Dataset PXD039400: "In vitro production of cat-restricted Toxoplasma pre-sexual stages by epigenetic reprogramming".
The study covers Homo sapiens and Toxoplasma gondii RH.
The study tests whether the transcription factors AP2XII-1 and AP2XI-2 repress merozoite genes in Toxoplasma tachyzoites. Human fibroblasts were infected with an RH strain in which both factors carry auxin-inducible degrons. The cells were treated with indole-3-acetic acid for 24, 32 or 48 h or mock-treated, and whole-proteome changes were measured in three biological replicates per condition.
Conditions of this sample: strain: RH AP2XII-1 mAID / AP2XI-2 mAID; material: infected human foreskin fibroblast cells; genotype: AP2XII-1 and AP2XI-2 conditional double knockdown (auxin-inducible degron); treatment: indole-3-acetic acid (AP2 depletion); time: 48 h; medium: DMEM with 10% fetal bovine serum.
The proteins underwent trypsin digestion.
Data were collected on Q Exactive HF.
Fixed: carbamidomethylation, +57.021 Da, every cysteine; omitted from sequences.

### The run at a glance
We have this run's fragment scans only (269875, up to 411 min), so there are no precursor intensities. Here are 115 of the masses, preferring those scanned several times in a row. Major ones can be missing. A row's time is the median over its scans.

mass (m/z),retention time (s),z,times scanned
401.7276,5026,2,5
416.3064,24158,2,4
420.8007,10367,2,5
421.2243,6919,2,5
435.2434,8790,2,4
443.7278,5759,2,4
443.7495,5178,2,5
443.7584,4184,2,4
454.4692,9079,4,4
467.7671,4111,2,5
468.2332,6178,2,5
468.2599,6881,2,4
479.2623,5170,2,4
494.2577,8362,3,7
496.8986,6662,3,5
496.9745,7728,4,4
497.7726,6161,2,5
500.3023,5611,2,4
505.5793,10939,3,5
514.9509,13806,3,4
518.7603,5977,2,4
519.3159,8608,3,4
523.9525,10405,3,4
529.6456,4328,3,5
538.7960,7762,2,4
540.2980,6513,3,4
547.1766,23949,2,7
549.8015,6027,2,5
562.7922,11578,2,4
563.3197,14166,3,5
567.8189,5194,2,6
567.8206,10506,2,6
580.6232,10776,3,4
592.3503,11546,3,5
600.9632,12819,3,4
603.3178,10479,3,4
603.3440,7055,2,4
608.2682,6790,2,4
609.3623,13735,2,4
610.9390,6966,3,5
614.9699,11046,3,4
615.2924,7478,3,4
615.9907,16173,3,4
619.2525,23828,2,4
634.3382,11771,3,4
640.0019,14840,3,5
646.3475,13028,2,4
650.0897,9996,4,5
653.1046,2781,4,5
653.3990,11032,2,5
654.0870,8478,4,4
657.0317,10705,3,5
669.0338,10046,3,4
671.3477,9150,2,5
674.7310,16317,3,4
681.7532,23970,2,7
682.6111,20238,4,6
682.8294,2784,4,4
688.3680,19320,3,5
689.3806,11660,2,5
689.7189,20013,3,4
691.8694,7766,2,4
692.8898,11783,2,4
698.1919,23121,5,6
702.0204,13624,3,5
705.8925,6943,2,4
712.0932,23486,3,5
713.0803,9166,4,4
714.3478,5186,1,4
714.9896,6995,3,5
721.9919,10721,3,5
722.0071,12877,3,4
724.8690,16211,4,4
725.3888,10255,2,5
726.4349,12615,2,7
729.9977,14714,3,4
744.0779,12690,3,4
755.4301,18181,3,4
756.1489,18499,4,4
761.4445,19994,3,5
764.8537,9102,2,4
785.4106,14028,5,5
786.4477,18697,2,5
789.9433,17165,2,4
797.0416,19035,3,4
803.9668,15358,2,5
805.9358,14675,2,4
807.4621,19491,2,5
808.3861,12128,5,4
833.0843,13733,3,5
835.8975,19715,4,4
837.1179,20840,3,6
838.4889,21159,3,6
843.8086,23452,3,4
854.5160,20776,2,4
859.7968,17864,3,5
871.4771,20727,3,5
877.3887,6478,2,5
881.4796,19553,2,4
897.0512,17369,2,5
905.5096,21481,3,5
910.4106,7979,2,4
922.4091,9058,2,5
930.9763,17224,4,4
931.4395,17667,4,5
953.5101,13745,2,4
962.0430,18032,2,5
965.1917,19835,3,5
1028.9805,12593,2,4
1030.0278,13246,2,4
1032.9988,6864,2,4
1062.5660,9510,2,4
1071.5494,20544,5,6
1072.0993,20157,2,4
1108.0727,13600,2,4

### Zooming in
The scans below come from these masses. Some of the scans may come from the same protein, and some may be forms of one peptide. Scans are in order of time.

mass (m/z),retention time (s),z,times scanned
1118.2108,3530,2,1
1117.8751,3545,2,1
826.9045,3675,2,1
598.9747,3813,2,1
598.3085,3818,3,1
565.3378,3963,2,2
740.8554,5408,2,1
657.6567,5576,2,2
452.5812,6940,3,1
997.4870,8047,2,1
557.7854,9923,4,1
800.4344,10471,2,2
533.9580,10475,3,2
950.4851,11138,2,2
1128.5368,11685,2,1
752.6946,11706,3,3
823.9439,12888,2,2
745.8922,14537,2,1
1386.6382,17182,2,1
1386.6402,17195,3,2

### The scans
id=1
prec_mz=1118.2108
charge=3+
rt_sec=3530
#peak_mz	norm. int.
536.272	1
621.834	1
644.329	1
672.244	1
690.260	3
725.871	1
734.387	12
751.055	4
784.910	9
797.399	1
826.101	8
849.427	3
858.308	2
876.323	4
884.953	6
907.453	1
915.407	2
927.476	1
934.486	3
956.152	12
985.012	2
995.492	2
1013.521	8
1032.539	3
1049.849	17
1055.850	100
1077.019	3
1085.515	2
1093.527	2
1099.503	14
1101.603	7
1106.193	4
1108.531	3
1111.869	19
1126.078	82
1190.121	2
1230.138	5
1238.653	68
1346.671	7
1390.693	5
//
Rank 1: GEPSDSSSEPKPQGTVAETPGAASAAAAEVGRPSR picked at isotope +1
Match probability: 90%
Matched peaks: y13 2+ (621.83), y16 2+ (734.39), y17 2+ (784.91), y18 2+ (849.43), y19 2+ (884.95), y20 2+ (934.49), y21 2+ (985.01), y22 2+ (1013.52), y24 2+ (1126.08), y25 2+ (1190.12), y26 2+ (1238.65), y33 3+ (1055.85), b9 (876.32), y16-NH3 2+ (725.87), y26-NH3 2+ (1230.14), b9-H2O (858.31), parent-H2O 3+ (1111.87)

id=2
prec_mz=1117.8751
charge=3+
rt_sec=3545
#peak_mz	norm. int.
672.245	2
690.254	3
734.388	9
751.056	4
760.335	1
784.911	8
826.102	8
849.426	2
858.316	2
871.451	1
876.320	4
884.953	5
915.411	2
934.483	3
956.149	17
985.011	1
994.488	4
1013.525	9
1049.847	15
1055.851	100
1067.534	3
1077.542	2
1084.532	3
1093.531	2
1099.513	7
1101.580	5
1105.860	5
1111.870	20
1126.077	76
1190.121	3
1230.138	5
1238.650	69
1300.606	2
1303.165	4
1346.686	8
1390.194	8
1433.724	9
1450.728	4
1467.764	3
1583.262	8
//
Rank 1: GEPSDSSSEPKPQGTVAETPGAASAAAAEVGRPSR
Match probability: 90%
Matched peaks: y16 (1467.76), y16 2+ (734.39), y17 2+ (784.91), y18 2+ (849.43), y19 2+ (884.95), y20 2+ (934.48), y21 2+ (985.01), y22 2+ (1013.53), y23 2+ (1077.54), y24 2+ (1126.08), y25 2+ (1190.12), y26 2+ (1238.65), y27 2+ (1303.17), y28 2+ (1346.69), y29 2+ (1390.19), y30 2+ (1433.72), y33 2+ (1583.26), y33 3+ (1055.85), b9 (876.32), y16-NH3 (1450.73), y26-NH3 2+ (1230.14), b9-H2O (858.32), parent-H2O 3+ (1111.87)

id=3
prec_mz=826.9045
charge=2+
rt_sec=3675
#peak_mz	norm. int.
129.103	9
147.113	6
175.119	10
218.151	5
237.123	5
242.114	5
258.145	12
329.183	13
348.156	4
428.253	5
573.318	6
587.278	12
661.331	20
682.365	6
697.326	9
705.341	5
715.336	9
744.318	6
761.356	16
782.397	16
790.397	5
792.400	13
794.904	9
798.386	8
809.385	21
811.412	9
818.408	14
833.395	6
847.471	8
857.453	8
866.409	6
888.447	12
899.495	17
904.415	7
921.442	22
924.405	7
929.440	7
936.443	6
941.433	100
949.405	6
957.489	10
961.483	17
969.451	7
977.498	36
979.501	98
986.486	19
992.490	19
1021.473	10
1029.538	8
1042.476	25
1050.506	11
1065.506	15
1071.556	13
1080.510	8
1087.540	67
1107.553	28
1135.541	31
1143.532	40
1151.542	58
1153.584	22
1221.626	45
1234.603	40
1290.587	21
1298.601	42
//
Rank 1: GPSLFTEETM(ox)GPSKR
Match probability: 99%
Matched peaks: y1 (175.12), y7 (792.40), y8 (921.44), y9 (1050.51), y10 (1151.54), y11 (1298.60), y14 2+ (798.39), b3 (242.11), y8-CH4SO (857.45), y8-NH3 (904.42), y9-CH4SO (986.49), y10-CH4SO (1087.54), y11-CH4SO (1234.60), parent-CH4SO 2+ (794.90)

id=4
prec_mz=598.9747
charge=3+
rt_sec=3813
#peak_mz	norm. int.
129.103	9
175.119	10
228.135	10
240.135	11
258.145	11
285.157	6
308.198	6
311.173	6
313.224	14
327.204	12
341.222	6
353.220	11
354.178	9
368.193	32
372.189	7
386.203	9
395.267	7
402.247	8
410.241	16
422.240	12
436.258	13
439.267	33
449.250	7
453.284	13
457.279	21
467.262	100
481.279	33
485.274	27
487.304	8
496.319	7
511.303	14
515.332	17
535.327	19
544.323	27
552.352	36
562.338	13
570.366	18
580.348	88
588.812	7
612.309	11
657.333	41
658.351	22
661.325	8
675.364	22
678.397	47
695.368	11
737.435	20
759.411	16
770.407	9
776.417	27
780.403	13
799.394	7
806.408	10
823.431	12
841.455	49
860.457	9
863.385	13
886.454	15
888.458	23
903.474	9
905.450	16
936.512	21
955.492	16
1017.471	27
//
Rank 1: RGPSLFTEETMGPSKR picked at isotope +2
Match probability: 99%
Matched peaks: y1 (175.12), y4 (487.30), y5 (544.32), y6 (675.36), y7 (776.42), y8 (905.45), b5 (511.30), b7 (759.41), b8 (888.46), y9-NH3 (1017.47)

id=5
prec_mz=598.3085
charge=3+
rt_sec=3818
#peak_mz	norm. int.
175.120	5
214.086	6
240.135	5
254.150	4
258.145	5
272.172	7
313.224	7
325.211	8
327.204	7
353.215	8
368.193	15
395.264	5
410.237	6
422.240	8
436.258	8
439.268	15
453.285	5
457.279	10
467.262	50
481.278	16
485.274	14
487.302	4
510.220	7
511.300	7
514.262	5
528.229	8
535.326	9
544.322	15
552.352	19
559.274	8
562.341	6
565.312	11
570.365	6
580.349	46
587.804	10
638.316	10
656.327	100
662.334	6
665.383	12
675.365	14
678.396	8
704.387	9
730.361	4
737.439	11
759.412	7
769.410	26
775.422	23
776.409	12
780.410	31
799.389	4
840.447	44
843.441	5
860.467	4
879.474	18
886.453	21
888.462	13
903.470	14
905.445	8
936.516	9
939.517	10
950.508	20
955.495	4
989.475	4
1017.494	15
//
Rank 1: RGPSLFTEETMGPSKR
Match probability: 90%
Matched peaks: y1 (175.12), y4 (487.30), y5 (544.32), y6 (675.37), y7 (776.41), y8 (905.45), b5 (511.30), b7 (759.41), b8 (888.46), b9 (1017.49), y10-H2O 2+ (559.27), a8 (860.47)
Likely co-fragmented peptide: VGPVALPPDAEK (2+, m/z 596.83): b3 (254.15), y6 (656.33), y7 (769.41), y8 (840.45), y9 (939.52)

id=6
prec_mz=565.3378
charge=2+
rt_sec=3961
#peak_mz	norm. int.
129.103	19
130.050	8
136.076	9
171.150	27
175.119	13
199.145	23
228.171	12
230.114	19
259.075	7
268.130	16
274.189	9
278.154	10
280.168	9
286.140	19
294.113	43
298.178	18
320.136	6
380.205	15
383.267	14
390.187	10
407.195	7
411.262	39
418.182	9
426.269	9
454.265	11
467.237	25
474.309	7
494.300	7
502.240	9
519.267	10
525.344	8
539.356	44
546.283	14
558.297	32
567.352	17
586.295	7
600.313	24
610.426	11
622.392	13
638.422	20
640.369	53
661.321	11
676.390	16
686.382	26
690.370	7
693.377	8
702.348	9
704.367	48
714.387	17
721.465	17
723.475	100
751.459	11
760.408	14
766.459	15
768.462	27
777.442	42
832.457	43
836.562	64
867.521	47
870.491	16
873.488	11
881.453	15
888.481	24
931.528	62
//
Rank 1: VVVKPSLIM(ox)Q
Match probability: 99%
Matched peaks: y2 (294.11), y3 (407.20), y6 (704.37), y7 (832.46), y8 (931.53), b2 (199.15), b7 (723.48), b8 (836.56), y1-NH3 (130.05), y2-CH4SO (230.11), y6-CH4SO (640.37), y7-CH4SO (768.46), a2 (171.15), internal PSL-H2O (280.17), internal PSL (298.18), internal PSLI (411.26), internal KPSL (426.27), internal PSLIM(ox) (558.30)

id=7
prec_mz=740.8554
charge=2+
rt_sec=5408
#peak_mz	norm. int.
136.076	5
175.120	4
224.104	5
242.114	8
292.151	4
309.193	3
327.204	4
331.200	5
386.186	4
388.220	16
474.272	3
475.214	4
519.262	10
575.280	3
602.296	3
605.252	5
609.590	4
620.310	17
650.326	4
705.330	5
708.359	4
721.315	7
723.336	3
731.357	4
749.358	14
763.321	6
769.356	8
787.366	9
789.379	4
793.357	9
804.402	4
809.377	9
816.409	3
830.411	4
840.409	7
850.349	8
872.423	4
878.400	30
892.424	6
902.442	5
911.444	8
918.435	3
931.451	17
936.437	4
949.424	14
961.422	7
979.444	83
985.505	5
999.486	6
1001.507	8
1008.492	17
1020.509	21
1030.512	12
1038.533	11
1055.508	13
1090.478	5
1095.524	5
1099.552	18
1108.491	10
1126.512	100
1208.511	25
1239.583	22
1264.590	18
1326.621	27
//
Relative to scan 3, this peptide measures about 172.10 Da lighter. The peaks in common include that scan's b3. Shifted by that mass: scan 3's y7 to 620.31 (y6 here), y8 to 749.36 (y7 here), y9 to 878.40 (y8 here), y10 to 979.44 (y9 here), y11 to 1126.51 (y10 here).
Rank 1: GPSLFTEETMGPSK
Match probability: 99%
Matched peaks: y3 (331.20), y4 (388.22), y5 (519.26), y6 (620.31), y7 (749.36), y8 (878.40), y9 (979.44), y10 (1126.51), y11 (1239.58), y12 (1326.62), b3 (242.11), y6-H2O (602.30), y9-H2O (961.42), y10-H2O (1108.49), b3-H2O (224.10)

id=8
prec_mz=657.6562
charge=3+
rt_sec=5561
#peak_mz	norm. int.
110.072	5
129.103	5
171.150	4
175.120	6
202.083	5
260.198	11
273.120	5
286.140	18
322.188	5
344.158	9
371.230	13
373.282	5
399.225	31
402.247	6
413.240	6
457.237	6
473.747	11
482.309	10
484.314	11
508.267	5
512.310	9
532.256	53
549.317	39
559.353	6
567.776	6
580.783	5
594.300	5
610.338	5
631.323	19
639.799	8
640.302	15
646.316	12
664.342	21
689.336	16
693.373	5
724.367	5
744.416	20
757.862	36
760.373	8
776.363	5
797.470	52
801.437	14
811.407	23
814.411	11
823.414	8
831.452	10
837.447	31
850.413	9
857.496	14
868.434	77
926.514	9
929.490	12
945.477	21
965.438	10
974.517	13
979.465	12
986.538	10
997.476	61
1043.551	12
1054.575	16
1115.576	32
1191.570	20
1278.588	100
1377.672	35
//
Rank 1: SGGAAIHVSGHEGFDFGAVR
Match probability: 99%
Matched peaks: y1 (175.12), y4 (402.25), y5 (549.32), y6 (664.34), y7 (811.41), y8 (868.43), y9 (997.48), y10 2+ (567.78), y11 (1191.57), y12 (1278.59), y12 2+ (639.80), y13 (1377.67), y13 2+ (689.34), y14 2+ (757.86), y15 2+ (814.41), b3 (202.08), b4 (273.12), b5 (344.16), b6 (457.24), b7 (594.30), b8 (693.37), b13 2+ (580.78), y9-H2O (979.47), b16-H2O 2+ (776.36), internal AIH (322.19), imm. H (110.07)
Likely co-fragmented peptide: VVEELLVPCGAK (2+, m/z 657.36): y5 (532.26), y6 (631.32), y8 (857.50), y9 (986.54), y10 (1115.58)

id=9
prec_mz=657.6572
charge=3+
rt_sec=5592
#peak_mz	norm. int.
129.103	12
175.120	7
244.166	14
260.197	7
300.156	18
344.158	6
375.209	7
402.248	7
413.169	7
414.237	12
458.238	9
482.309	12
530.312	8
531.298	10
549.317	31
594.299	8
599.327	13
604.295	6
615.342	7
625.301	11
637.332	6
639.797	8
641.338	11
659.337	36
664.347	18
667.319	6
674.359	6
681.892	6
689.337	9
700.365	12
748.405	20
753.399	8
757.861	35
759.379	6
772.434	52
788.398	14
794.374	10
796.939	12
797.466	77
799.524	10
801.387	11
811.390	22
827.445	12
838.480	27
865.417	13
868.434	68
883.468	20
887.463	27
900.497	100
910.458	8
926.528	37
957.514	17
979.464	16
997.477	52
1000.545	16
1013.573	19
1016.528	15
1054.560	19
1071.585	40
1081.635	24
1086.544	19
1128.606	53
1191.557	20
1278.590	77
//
Same precursor as scan 8. Shared peaks include that scan's y6, y8, y9, y11, y12, y12 2+, y13 2+ and y14 2+.
Rank 1: SGGAAIHVSGHEGFDFGAVR
Match probability: 99%
Matched peaks: y1 (175.12), y4 (402.25), y5 (549.32), y6 (664.35), y8 (868.43), y9 (997.48), y11 (1191.56), y12 (1278.59), y12 2+ (639.80), y13 2+ (689.34), y14 2+ (757.86), b5 (344.16), b7 (594.30), y9-H2O (979.46)

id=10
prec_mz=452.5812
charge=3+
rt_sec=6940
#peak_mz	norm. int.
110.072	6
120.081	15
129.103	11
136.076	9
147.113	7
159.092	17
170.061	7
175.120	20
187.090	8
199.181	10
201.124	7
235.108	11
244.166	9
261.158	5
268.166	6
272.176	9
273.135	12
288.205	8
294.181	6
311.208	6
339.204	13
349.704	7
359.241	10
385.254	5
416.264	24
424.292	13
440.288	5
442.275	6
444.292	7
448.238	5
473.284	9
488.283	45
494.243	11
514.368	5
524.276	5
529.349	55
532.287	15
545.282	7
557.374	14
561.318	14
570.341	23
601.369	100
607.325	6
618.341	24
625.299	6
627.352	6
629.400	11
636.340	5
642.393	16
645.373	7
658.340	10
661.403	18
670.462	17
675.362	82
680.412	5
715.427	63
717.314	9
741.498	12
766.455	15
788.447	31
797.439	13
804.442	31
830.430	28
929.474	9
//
Rank 1: HFM(ox)LGIAPNLAR
Match probability: 90%
Matched peaks: y1 (175.12), y3 (359.24), y4 (473.28), y5 (570.34), b4 2+ (273.14), imm. H (110.07), imm. F (120.08)

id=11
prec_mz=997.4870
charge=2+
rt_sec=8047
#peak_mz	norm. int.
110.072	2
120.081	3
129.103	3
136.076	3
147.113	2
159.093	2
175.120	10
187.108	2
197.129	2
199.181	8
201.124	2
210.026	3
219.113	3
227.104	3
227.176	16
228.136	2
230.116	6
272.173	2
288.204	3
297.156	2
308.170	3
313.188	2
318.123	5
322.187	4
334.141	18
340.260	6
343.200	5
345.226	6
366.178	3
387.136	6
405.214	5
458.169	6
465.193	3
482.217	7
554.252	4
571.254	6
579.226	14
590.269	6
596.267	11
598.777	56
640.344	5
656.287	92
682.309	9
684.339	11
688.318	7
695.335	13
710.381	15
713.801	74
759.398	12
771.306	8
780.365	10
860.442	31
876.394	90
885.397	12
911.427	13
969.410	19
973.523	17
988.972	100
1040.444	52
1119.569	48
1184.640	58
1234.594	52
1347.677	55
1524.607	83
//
Rank 1: ILLLDDDRANCVNFCR
Match probability: 99%
Matched peaks: y1 (175.12), y3 (482.22), y4 (596.27), y5 (695.34), y7 (969.41), y8 (1040.44), y9 2+ (598.78), y10 2+ (656.29), y11 2+ (713.80), y12 2+ (771.31), b2 (227.18), b3 (340.26), y2-NH3 (318.12), y3-NH3 (465.19), y4-NH3 (579.23), y9-NH3 2+ (590.27), y12-NH3 (1524.61), a2 (199.18), parent-NH3 2+ (988.97), imm. F (120.08)

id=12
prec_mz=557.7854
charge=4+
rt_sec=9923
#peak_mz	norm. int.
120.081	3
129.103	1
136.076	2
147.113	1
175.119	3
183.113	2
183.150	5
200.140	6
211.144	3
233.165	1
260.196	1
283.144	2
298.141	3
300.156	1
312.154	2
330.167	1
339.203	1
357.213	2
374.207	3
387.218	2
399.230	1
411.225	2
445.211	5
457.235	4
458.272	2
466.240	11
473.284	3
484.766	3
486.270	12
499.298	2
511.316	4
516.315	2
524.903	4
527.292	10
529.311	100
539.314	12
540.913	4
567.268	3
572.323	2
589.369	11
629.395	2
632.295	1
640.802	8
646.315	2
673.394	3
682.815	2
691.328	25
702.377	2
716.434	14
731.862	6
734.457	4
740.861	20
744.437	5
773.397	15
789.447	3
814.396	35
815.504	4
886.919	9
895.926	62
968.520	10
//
Rank 1: NIPIYFVTFSDKGENRGDR
Match probability: 90%
Matched peaks: y1 (175.12), y8 2+ (466.24), y10 2+ (567.27), y11 2+ (640.80), y12 2+ (691.33), y13 2+ (740.86), y14 2+ (814.40), y15 2+ (895.93), y5-H2O 2+ (300.16), y8-H2O 2+ (457.24), y11-NH3 2+ (632.30), y12-NH3 2+ (682.82), y13-H2O 2+ (731.86), y15-H2O 2+ (886.92), a2 (200.14), internal IP-CO (183.15), internal IP (211.14), internal PIY (374.21), imm. F (120.08), imm. Y (136.08)

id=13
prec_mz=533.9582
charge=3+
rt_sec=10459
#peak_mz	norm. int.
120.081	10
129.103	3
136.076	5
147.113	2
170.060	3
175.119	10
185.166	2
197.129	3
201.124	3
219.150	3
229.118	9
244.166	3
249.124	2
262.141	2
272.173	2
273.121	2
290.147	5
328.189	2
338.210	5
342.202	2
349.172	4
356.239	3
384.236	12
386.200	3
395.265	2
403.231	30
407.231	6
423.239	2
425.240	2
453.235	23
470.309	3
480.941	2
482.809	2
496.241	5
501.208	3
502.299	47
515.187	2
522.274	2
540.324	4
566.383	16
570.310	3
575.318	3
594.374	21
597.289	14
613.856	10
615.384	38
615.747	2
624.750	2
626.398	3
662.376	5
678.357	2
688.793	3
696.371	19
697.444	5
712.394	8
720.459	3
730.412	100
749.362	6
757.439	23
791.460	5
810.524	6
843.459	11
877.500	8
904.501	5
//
Rank 1: RNIPIYFVTFSDK
Match probability: 99%
Matched peaks: y1 (147.11), y2 (262.14), y3 (349.17), y4 (496.24), y5 (597.29), b3 (384.24), b5 (594.37), b6 (757.44), b7 (904.50), y1-H2O (129.10), y5-H2O 2+ (290.15), a3 (356.24), imm. F (120.08), imm. Y (136.08)

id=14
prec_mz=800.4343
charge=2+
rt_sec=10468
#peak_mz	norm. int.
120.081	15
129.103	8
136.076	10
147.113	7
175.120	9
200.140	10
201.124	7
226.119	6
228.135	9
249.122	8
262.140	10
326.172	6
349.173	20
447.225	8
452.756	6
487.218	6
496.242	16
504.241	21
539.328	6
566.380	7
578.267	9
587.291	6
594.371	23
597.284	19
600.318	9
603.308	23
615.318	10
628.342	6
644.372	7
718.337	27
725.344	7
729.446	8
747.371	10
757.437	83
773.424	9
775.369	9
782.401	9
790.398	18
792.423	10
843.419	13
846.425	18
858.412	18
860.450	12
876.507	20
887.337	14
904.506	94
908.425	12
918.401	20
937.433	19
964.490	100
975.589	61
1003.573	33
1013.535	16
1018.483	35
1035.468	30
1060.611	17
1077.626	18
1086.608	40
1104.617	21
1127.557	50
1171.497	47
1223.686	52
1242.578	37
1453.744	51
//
Same neutral mass as scan 13, at another charge and at about the same time. Recurring here: scan 13's b5, b6, b7, y1, y2, y3, y4 and y5.
Rank 1: RNIPIYFVTFSDK
Match probability: 98%
Matched peaks: y1 (147.11), y2 (262.14), y3 (349.17), y4 (496.24), y5 (597.28), y7 (843.42), b5 (594.37), b6 (757.44), b7 (904.51), b7 2+ (452.76), b8 (1003.57), b9 (1104.62), b12 (1453.74), y1-H2O (129.10), b9-H2O (1086.61), a5 (566.38), a6 (729.45), a7 (876.51), imm. F (120.08), imm. Y (136.08)

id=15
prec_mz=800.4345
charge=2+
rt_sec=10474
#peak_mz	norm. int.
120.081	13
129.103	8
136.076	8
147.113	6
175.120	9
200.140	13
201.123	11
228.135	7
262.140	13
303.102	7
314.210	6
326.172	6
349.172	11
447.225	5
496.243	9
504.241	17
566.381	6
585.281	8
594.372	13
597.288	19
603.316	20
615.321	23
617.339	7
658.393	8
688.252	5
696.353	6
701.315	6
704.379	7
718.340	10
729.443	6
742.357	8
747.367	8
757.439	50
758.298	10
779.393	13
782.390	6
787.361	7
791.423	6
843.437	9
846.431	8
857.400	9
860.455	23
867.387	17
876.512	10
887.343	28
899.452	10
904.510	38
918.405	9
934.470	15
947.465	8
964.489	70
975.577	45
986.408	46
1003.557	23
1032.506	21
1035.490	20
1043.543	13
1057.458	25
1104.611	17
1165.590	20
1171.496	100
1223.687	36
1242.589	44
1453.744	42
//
The same precursor as scan 14 and at about the same time. Shared peaks include that scan's b9, b12, y1, y2, y3, y4, y5 and y7.
Rank 1: RNIPIYFVTFSDK
Match probability: 98%
Matched peaks: y1 (147.11), y2 (262.14), y3 (349.17), y4 (496.24), y5 (597.29), y6 (696.35), y7 (843.44), b5 (594.37), b6 (757.44), b7 (904.51), b8 (1003.56), b9 (1104.61), b12 (1453.74), y1-H2O (129.10), b10-H2O 2+ (617.34), a5 (566.38), a6 (729.44), a7 (876.51), a8 (975.58), parent-H2O 2+ (791.42), imm. F (120.08), imm. Y (136.08)

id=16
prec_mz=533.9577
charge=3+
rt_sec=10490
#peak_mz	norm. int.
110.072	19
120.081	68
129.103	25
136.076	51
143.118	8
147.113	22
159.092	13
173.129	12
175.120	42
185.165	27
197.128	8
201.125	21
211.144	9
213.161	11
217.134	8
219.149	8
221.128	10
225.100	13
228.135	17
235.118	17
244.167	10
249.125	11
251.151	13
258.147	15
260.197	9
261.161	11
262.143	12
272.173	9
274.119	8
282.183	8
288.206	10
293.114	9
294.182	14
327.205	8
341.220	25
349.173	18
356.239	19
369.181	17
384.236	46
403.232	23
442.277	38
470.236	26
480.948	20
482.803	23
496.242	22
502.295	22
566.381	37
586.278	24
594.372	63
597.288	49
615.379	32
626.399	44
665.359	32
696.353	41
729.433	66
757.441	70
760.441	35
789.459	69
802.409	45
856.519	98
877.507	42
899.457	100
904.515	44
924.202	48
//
The same precursor as scan 13. Shared peaks include scan 13's b5, b6, b7, y1, y2, y3, y4 and y5.
Rank 1: RNIPIYFVTFSDK
Match probability: 99%
Matched peaks: y1 (147.11), y2 (262.14), y3 (349.17), y4 (496.24), y5 (597.29), y6 (696.35), y11 2+ (665.36), b3 (384.24), b5 (594.37), b6 (757.44), b7 (904.52), b8 2+ (502.30), y1-H2O (129.10), a3 (356.24), a5 (566.38), imm. F (120.08), imm. Y (136.08)

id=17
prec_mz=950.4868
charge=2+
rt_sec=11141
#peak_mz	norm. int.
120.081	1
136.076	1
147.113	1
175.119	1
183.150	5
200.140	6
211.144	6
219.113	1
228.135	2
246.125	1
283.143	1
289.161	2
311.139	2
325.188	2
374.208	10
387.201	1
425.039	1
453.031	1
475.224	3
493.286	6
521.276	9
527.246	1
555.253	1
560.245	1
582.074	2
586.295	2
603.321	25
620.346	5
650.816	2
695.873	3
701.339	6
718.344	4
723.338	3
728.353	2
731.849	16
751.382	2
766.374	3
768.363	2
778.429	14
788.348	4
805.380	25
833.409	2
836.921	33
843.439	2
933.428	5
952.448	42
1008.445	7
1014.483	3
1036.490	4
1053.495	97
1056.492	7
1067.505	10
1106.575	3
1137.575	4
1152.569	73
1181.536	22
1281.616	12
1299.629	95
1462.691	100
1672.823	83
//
Compared with scan 12, the neutral mass is about 328.15 Da lighter. Shared peaks include that scan's y1. Moved by the same mass, divided by the ion's charge: that scan's y12 2+ to 527.25 (y9 2+ here), y15 2+ to 731.85 (y12 2+ here).
Rank 1: NIPIYFVTFSDKGENR
Match probability: 99%
Matched peaks: y1 (175.12), y2 (289.16), y4 (475.22), y5 (603.32), y6 (718.34), y7 (805.38), y8 (952.45), y9 (1053.50), y9 2+ (527.25), y10 (1152.57), y11 (1299.63), y12 (1462.69), y12 2+ (731.85), y14 (1672.82), y14 2+ (836.92), b2 (228.14), b3 (325.19), y5-NH3 (586.30), y7-NH3 (788.35), y11-H2O (1281.62), y12-NH3 2+ (723.34), a2 (200.14), internal IP-CO (183.15), internal IP (211.14), internal YF-CO (283.14), internal YF (311.14), internal PIY (374.21), internal PIYF (521.28), internal PIYFV (620.35), imm. F (120.08), imm. Y (136.08)

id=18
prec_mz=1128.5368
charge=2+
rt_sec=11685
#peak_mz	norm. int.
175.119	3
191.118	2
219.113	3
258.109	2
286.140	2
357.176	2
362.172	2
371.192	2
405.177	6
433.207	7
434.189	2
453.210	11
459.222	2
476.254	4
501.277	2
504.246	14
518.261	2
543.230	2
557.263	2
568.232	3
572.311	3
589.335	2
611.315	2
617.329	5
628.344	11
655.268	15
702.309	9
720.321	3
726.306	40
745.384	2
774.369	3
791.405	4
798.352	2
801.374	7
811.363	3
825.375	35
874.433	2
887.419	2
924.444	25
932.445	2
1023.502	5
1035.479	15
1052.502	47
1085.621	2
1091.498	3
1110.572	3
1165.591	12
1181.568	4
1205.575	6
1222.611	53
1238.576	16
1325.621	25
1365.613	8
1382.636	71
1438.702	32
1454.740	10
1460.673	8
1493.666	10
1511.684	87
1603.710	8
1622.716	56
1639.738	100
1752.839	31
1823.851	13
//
Rank 1: AFVDAIQECGIQVVASDYDR
Match probability: 99%
Matched peaks: y1 (175.12), y3 (453.21), y4 (568.23), y5 (655.27), y6 (726.31), y7 (825.38), y8 (924.44), y9 (1052.50), y10 (1165.59), y11 (1222.61), y12 (1382.64), y13 (1511.68), y14 (1639.74), y15 (1752.84), y16 (1823.85), b2 (219.11), b4 (433.21), b5 (504.25), b6 (617.33), b7 (745.38), b8 (874.43), y9-NH3 (1035.48), y11-NH3 (1205.58), y12-NH3 (1365.61), y13-H2O (1493.67), y14-NH3 (1622.72), y14-H2O 2+ (811.36), a2 (191.12), a5 (476.25), a6 (589.34), internal QE (258.11), internal VDA (286.14), internal FVD (362.17), internal IQE (371.19)

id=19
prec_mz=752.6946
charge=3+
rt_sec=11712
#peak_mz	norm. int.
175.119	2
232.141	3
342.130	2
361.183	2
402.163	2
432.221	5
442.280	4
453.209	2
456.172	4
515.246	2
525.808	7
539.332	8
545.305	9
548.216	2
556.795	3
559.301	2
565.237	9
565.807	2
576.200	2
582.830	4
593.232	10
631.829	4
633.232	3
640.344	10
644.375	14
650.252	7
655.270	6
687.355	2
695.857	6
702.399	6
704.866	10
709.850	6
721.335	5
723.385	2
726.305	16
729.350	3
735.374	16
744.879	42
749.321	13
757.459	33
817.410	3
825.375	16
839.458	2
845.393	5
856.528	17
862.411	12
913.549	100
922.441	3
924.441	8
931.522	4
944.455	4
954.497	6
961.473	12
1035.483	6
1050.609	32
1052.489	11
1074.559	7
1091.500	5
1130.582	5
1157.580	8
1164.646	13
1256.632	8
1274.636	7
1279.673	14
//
The same neutral mass as scan 18, at another charge and at about the same time. The peaks in common include that scan's y1, y3, y5, y6, y7, y8 and y9.
Rank 1: AFVDAIQECGIQVVASDYDR
Match probability: 90%
Matched peaks: y1 (175.12), y3 (453.21), y5 (655.27), y6 (726.31), y7 (825.38), y8 (924.44), y9 (1052.49), y9-NH3 (1035.48)

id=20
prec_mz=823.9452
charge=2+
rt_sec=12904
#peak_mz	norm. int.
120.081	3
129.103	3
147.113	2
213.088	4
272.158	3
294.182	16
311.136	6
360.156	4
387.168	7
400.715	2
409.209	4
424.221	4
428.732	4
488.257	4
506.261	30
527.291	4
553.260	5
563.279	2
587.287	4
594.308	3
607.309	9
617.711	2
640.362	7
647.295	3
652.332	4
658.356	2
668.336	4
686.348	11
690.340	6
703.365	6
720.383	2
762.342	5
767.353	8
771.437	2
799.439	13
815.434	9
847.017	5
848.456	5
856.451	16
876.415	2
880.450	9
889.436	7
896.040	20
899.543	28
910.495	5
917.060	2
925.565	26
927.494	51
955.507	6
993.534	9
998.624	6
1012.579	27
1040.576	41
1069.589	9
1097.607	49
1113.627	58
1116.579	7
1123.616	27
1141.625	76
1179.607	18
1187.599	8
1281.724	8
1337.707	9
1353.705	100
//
Rank 1: RDDLSVLGALTPDFK
Match probability: 99%
Matched peaks: y1 (147.11), y2 (294.18), y3 (409.21), y4 (506.26), y5 (607.31), y8 (848.46), b3 (387.17), b5 (587.29), b6 (686.35), b7 (799.44), b8 (856.45), b8 2+ (428.73), b9 (927.49), b10 (1040.58), b11 (1141.63), b13 (1353.71), y1-H2O (129.10), y4-H2O (488.26), y6-NH3 (703.37), b6-H2O (668.34), b11-H2O (1123.62), a6 (658.36), a7 (771.44), a10 (1012.58), a11 (1113.63), parent-NH3 2+ (815.43), internal PD (213.09), internal PDF (360.16), imm. F (120.08)

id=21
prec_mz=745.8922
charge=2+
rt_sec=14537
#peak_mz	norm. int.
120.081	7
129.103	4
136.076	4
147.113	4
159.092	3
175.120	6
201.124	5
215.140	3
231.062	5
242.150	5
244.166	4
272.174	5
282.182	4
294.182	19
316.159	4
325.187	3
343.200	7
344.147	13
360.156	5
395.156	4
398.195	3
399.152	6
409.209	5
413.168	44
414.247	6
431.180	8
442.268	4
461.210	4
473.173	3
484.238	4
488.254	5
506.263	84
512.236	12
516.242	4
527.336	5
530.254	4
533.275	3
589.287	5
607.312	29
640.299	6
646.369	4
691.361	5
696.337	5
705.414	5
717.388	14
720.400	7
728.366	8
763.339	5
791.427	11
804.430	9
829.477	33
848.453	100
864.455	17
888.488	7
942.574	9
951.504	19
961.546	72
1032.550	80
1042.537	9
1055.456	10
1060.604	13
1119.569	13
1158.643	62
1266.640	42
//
Against scan 20, this peptide measures about 156.11 Da lighter. The peaks in common include that scan's y1, y2, y3, y4, y5 and y8. Shifted by that mass: scan 20's b3 to 231.06 (b2 here), b5 to 431.18 (b4 here), b6 to 530.25 (b5 here).
Rank 1: DDLSVLGALTPDFK
Match probability: 99%
Matched peaks: y1 (147.11), y2 (294.18), y3 (409.21), y4 (506.26), y5 (607.31), y6 (720.40), y7 (791.43), y8 (848.45), y9 (961.55), y10 (1060.60), b2 (231.06), b3 (344.15), b4 (431.18), b5 (530.25), y1-H2O (129.10), y4-H2O (488.25), b4-H2O (413.17), b5-H2O (512.24), internal LS (201.12), internal LT (215.14), internal LGA (242.15), internal GALT (343.20), internal PDF (360.16), imm. F (120.08)

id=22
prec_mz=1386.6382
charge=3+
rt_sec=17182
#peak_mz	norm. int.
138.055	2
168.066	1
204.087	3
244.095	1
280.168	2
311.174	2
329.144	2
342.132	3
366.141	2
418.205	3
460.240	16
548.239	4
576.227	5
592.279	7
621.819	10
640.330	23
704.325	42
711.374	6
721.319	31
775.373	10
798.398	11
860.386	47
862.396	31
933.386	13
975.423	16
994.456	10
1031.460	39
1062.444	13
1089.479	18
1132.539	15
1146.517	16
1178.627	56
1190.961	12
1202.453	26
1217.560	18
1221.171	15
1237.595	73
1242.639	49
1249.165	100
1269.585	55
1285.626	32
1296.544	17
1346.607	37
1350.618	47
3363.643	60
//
Rank 1: ASNANFEAQGVFGYYPPFYSEPEDYAPLGLSAPM(ox)PTDK picked at isotope +1
Match probability: 60%
Matched peaks: y4 (460.24), y6 (704.33), y7 (775.37), y8 (862.40), y12 (1242.64), y12 2+ (621.82), y23 2+ (1269.59), b11 (1089.48), y6-CH4SO (640.33), y8-CH4SO (798.40), y23-CH4SO 2+ (1237.60), internal EAQ (329.14), internal PEDYA (576.23), internal PPFYS (592.28), internal PPFYSE (721.32)

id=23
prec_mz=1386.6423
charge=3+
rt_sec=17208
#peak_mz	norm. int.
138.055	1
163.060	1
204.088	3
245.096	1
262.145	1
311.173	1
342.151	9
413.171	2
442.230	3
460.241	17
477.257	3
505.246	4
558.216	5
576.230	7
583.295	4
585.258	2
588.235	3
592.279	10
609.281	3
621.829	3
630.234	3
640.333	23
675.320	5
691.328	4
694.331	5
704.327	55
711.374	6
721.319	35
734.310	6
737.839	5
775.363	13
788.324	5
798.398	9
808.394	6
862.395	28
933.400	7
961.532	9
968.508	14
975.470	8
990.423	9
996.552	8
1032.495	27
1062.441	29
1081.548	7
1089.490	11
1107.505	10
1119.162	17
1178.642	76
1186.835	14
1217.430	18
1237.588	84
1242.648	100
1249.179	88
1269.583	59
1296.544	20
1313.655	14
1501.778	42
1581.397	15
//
Rank 1: ASNANFEAQGVFGYYPPFYSEPEDYAPLGLSAPM(ox)PTDK picked at isotope +1
Match probability: 90%
Matched peaks: y2 (262.15), y4 (460.24), y6 (704.33), y7 (775.36), y8 (862.40), y9 (975.47), y10 (1032.50), y12 (1242.65), y12 2+ (621.83), y13 (1313.66), y23 2+ (1269.58), b7 (734.31), b9 (933.40), b10 (990.42), b11 (1089.49), y4-H2O (442.23), y6-CH4SO (640.33), y8-CH4SO (798.40), y10-CH4SO (968.51), y12-CH4SO (1178.64), y23-CH4SO 2+ (1237.59), b6-NH3 (588.24), b8-NH3 (788.32), internal YPPF (505.25), internal PEDYA (576.23), internal PPFYSE (721.32)

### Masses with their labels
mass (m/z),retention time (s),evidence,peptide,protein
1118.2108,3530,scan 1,GEPSDSSSEPKPQGTVAETPGAASAAAAEVGRPSR picked at isotope +1,Rhoptry protein ROP9 (A0A125YHP1)
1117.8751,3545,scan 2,GEPSDSSSEPKPQGTVAETPGAASAAAAEVGRPSR,Rhoptry protein ROP9 (A0A125YHP1)
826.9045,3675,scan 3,GPSLFTEETM(ox)GPSKR,Rhoptry protein ROP9 (A0A125YHP1)
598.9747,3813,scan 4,RGPSLFTEETMGPSKR picked at isotope +2,Rhoptry protein ROP9 (A0A125YHP1)
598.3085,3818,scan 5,RGPSLFTEETMGPSKR,Rhoptry protein ROP9 (A0A125YHP1)
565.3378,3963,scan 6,VVVKPSLIM(ox)Q,Rhoptry protein ROP9 (A0A125YHP1)
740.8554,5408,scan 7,GPSLFTEETMGPSK,Rhoptry protein ROP9 (A0A125YHP1)
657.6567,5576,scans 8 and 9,SGGAAIHVSGHEGFDFGAVR,Rhoptry protein ROP9 (A0A125YHP1)
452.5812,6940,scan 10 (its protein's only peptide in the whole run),HFM(ox)LGIAPNLAR,GLCE (rests on one peptide)
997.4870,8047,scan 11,ILLLDDDRANCVNFCR,Rhoptry protein ROP9 (A0A125YHP1)
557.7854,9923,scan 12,NIPIYFVTFSDKGENRGDR,Rhoptry protein ROP9 (A0A125YHP1)
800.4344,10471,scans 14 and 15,RNIPIYFVTFSDK,Rhoptry protein ROP9 (A0A125YHP1)
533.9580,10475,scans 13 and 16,RNIPIYFVTFSDK,Rhoptry protein ROP9 (A0A125YHP1)
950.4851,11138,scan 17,NIPIYFVTFSDKGENR,Rhoptry protein ROP9 (A0A125YHP1)
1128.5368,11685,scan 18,AFVDAIQECGIQVVASDYDR,Rhoptry protein ROP9 (A0A125YHP1)
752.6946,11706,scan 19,AFVDAIQECGIQVVASDYDR,Rhoptry protein ROP9 (A0A125YHP1)
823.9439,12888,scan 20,RDDLSVLGALTPDFK,Rhoptry protein ROP9 (A0A125YHP1)
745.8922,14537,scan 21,DDLSVLGALTPDFK,Rhoptry protein ROP9 (A0A125YHP1)
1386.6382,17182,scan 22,ASNANFEAQGVFGYYPPFYSEPEDYAPLGLSAPM(ox)PTDK picked at isotope +1 (uncertain),"Rhoptry protein ROP9 (A0A125YHP1), if the peptide is right"
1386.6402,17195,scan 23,ASNANFEAQGVFGYYPPFYSEPEDYAPLGLSAPM(ox)PTDK picked at isotope +1,Rhoptry protein ROP9 (A0A125YHP1)

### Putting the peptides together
- Scans 1, 2, 3, 4, 5, 6, 7, 8, 9, 11, 12, 13, 14, 15, 16, 17, 18, 19, 20, 21 and 23: 14 peptides of Rhoptry protein ROP9 (BN1205_103560, A0A125YHP1, Toxoplasma gondii). These scans cover residues 80-114, 124-139, 166-185, 198-212, 221-240, 253-290 and 308-353 of its 353 residues. Scan 22 may belong here too.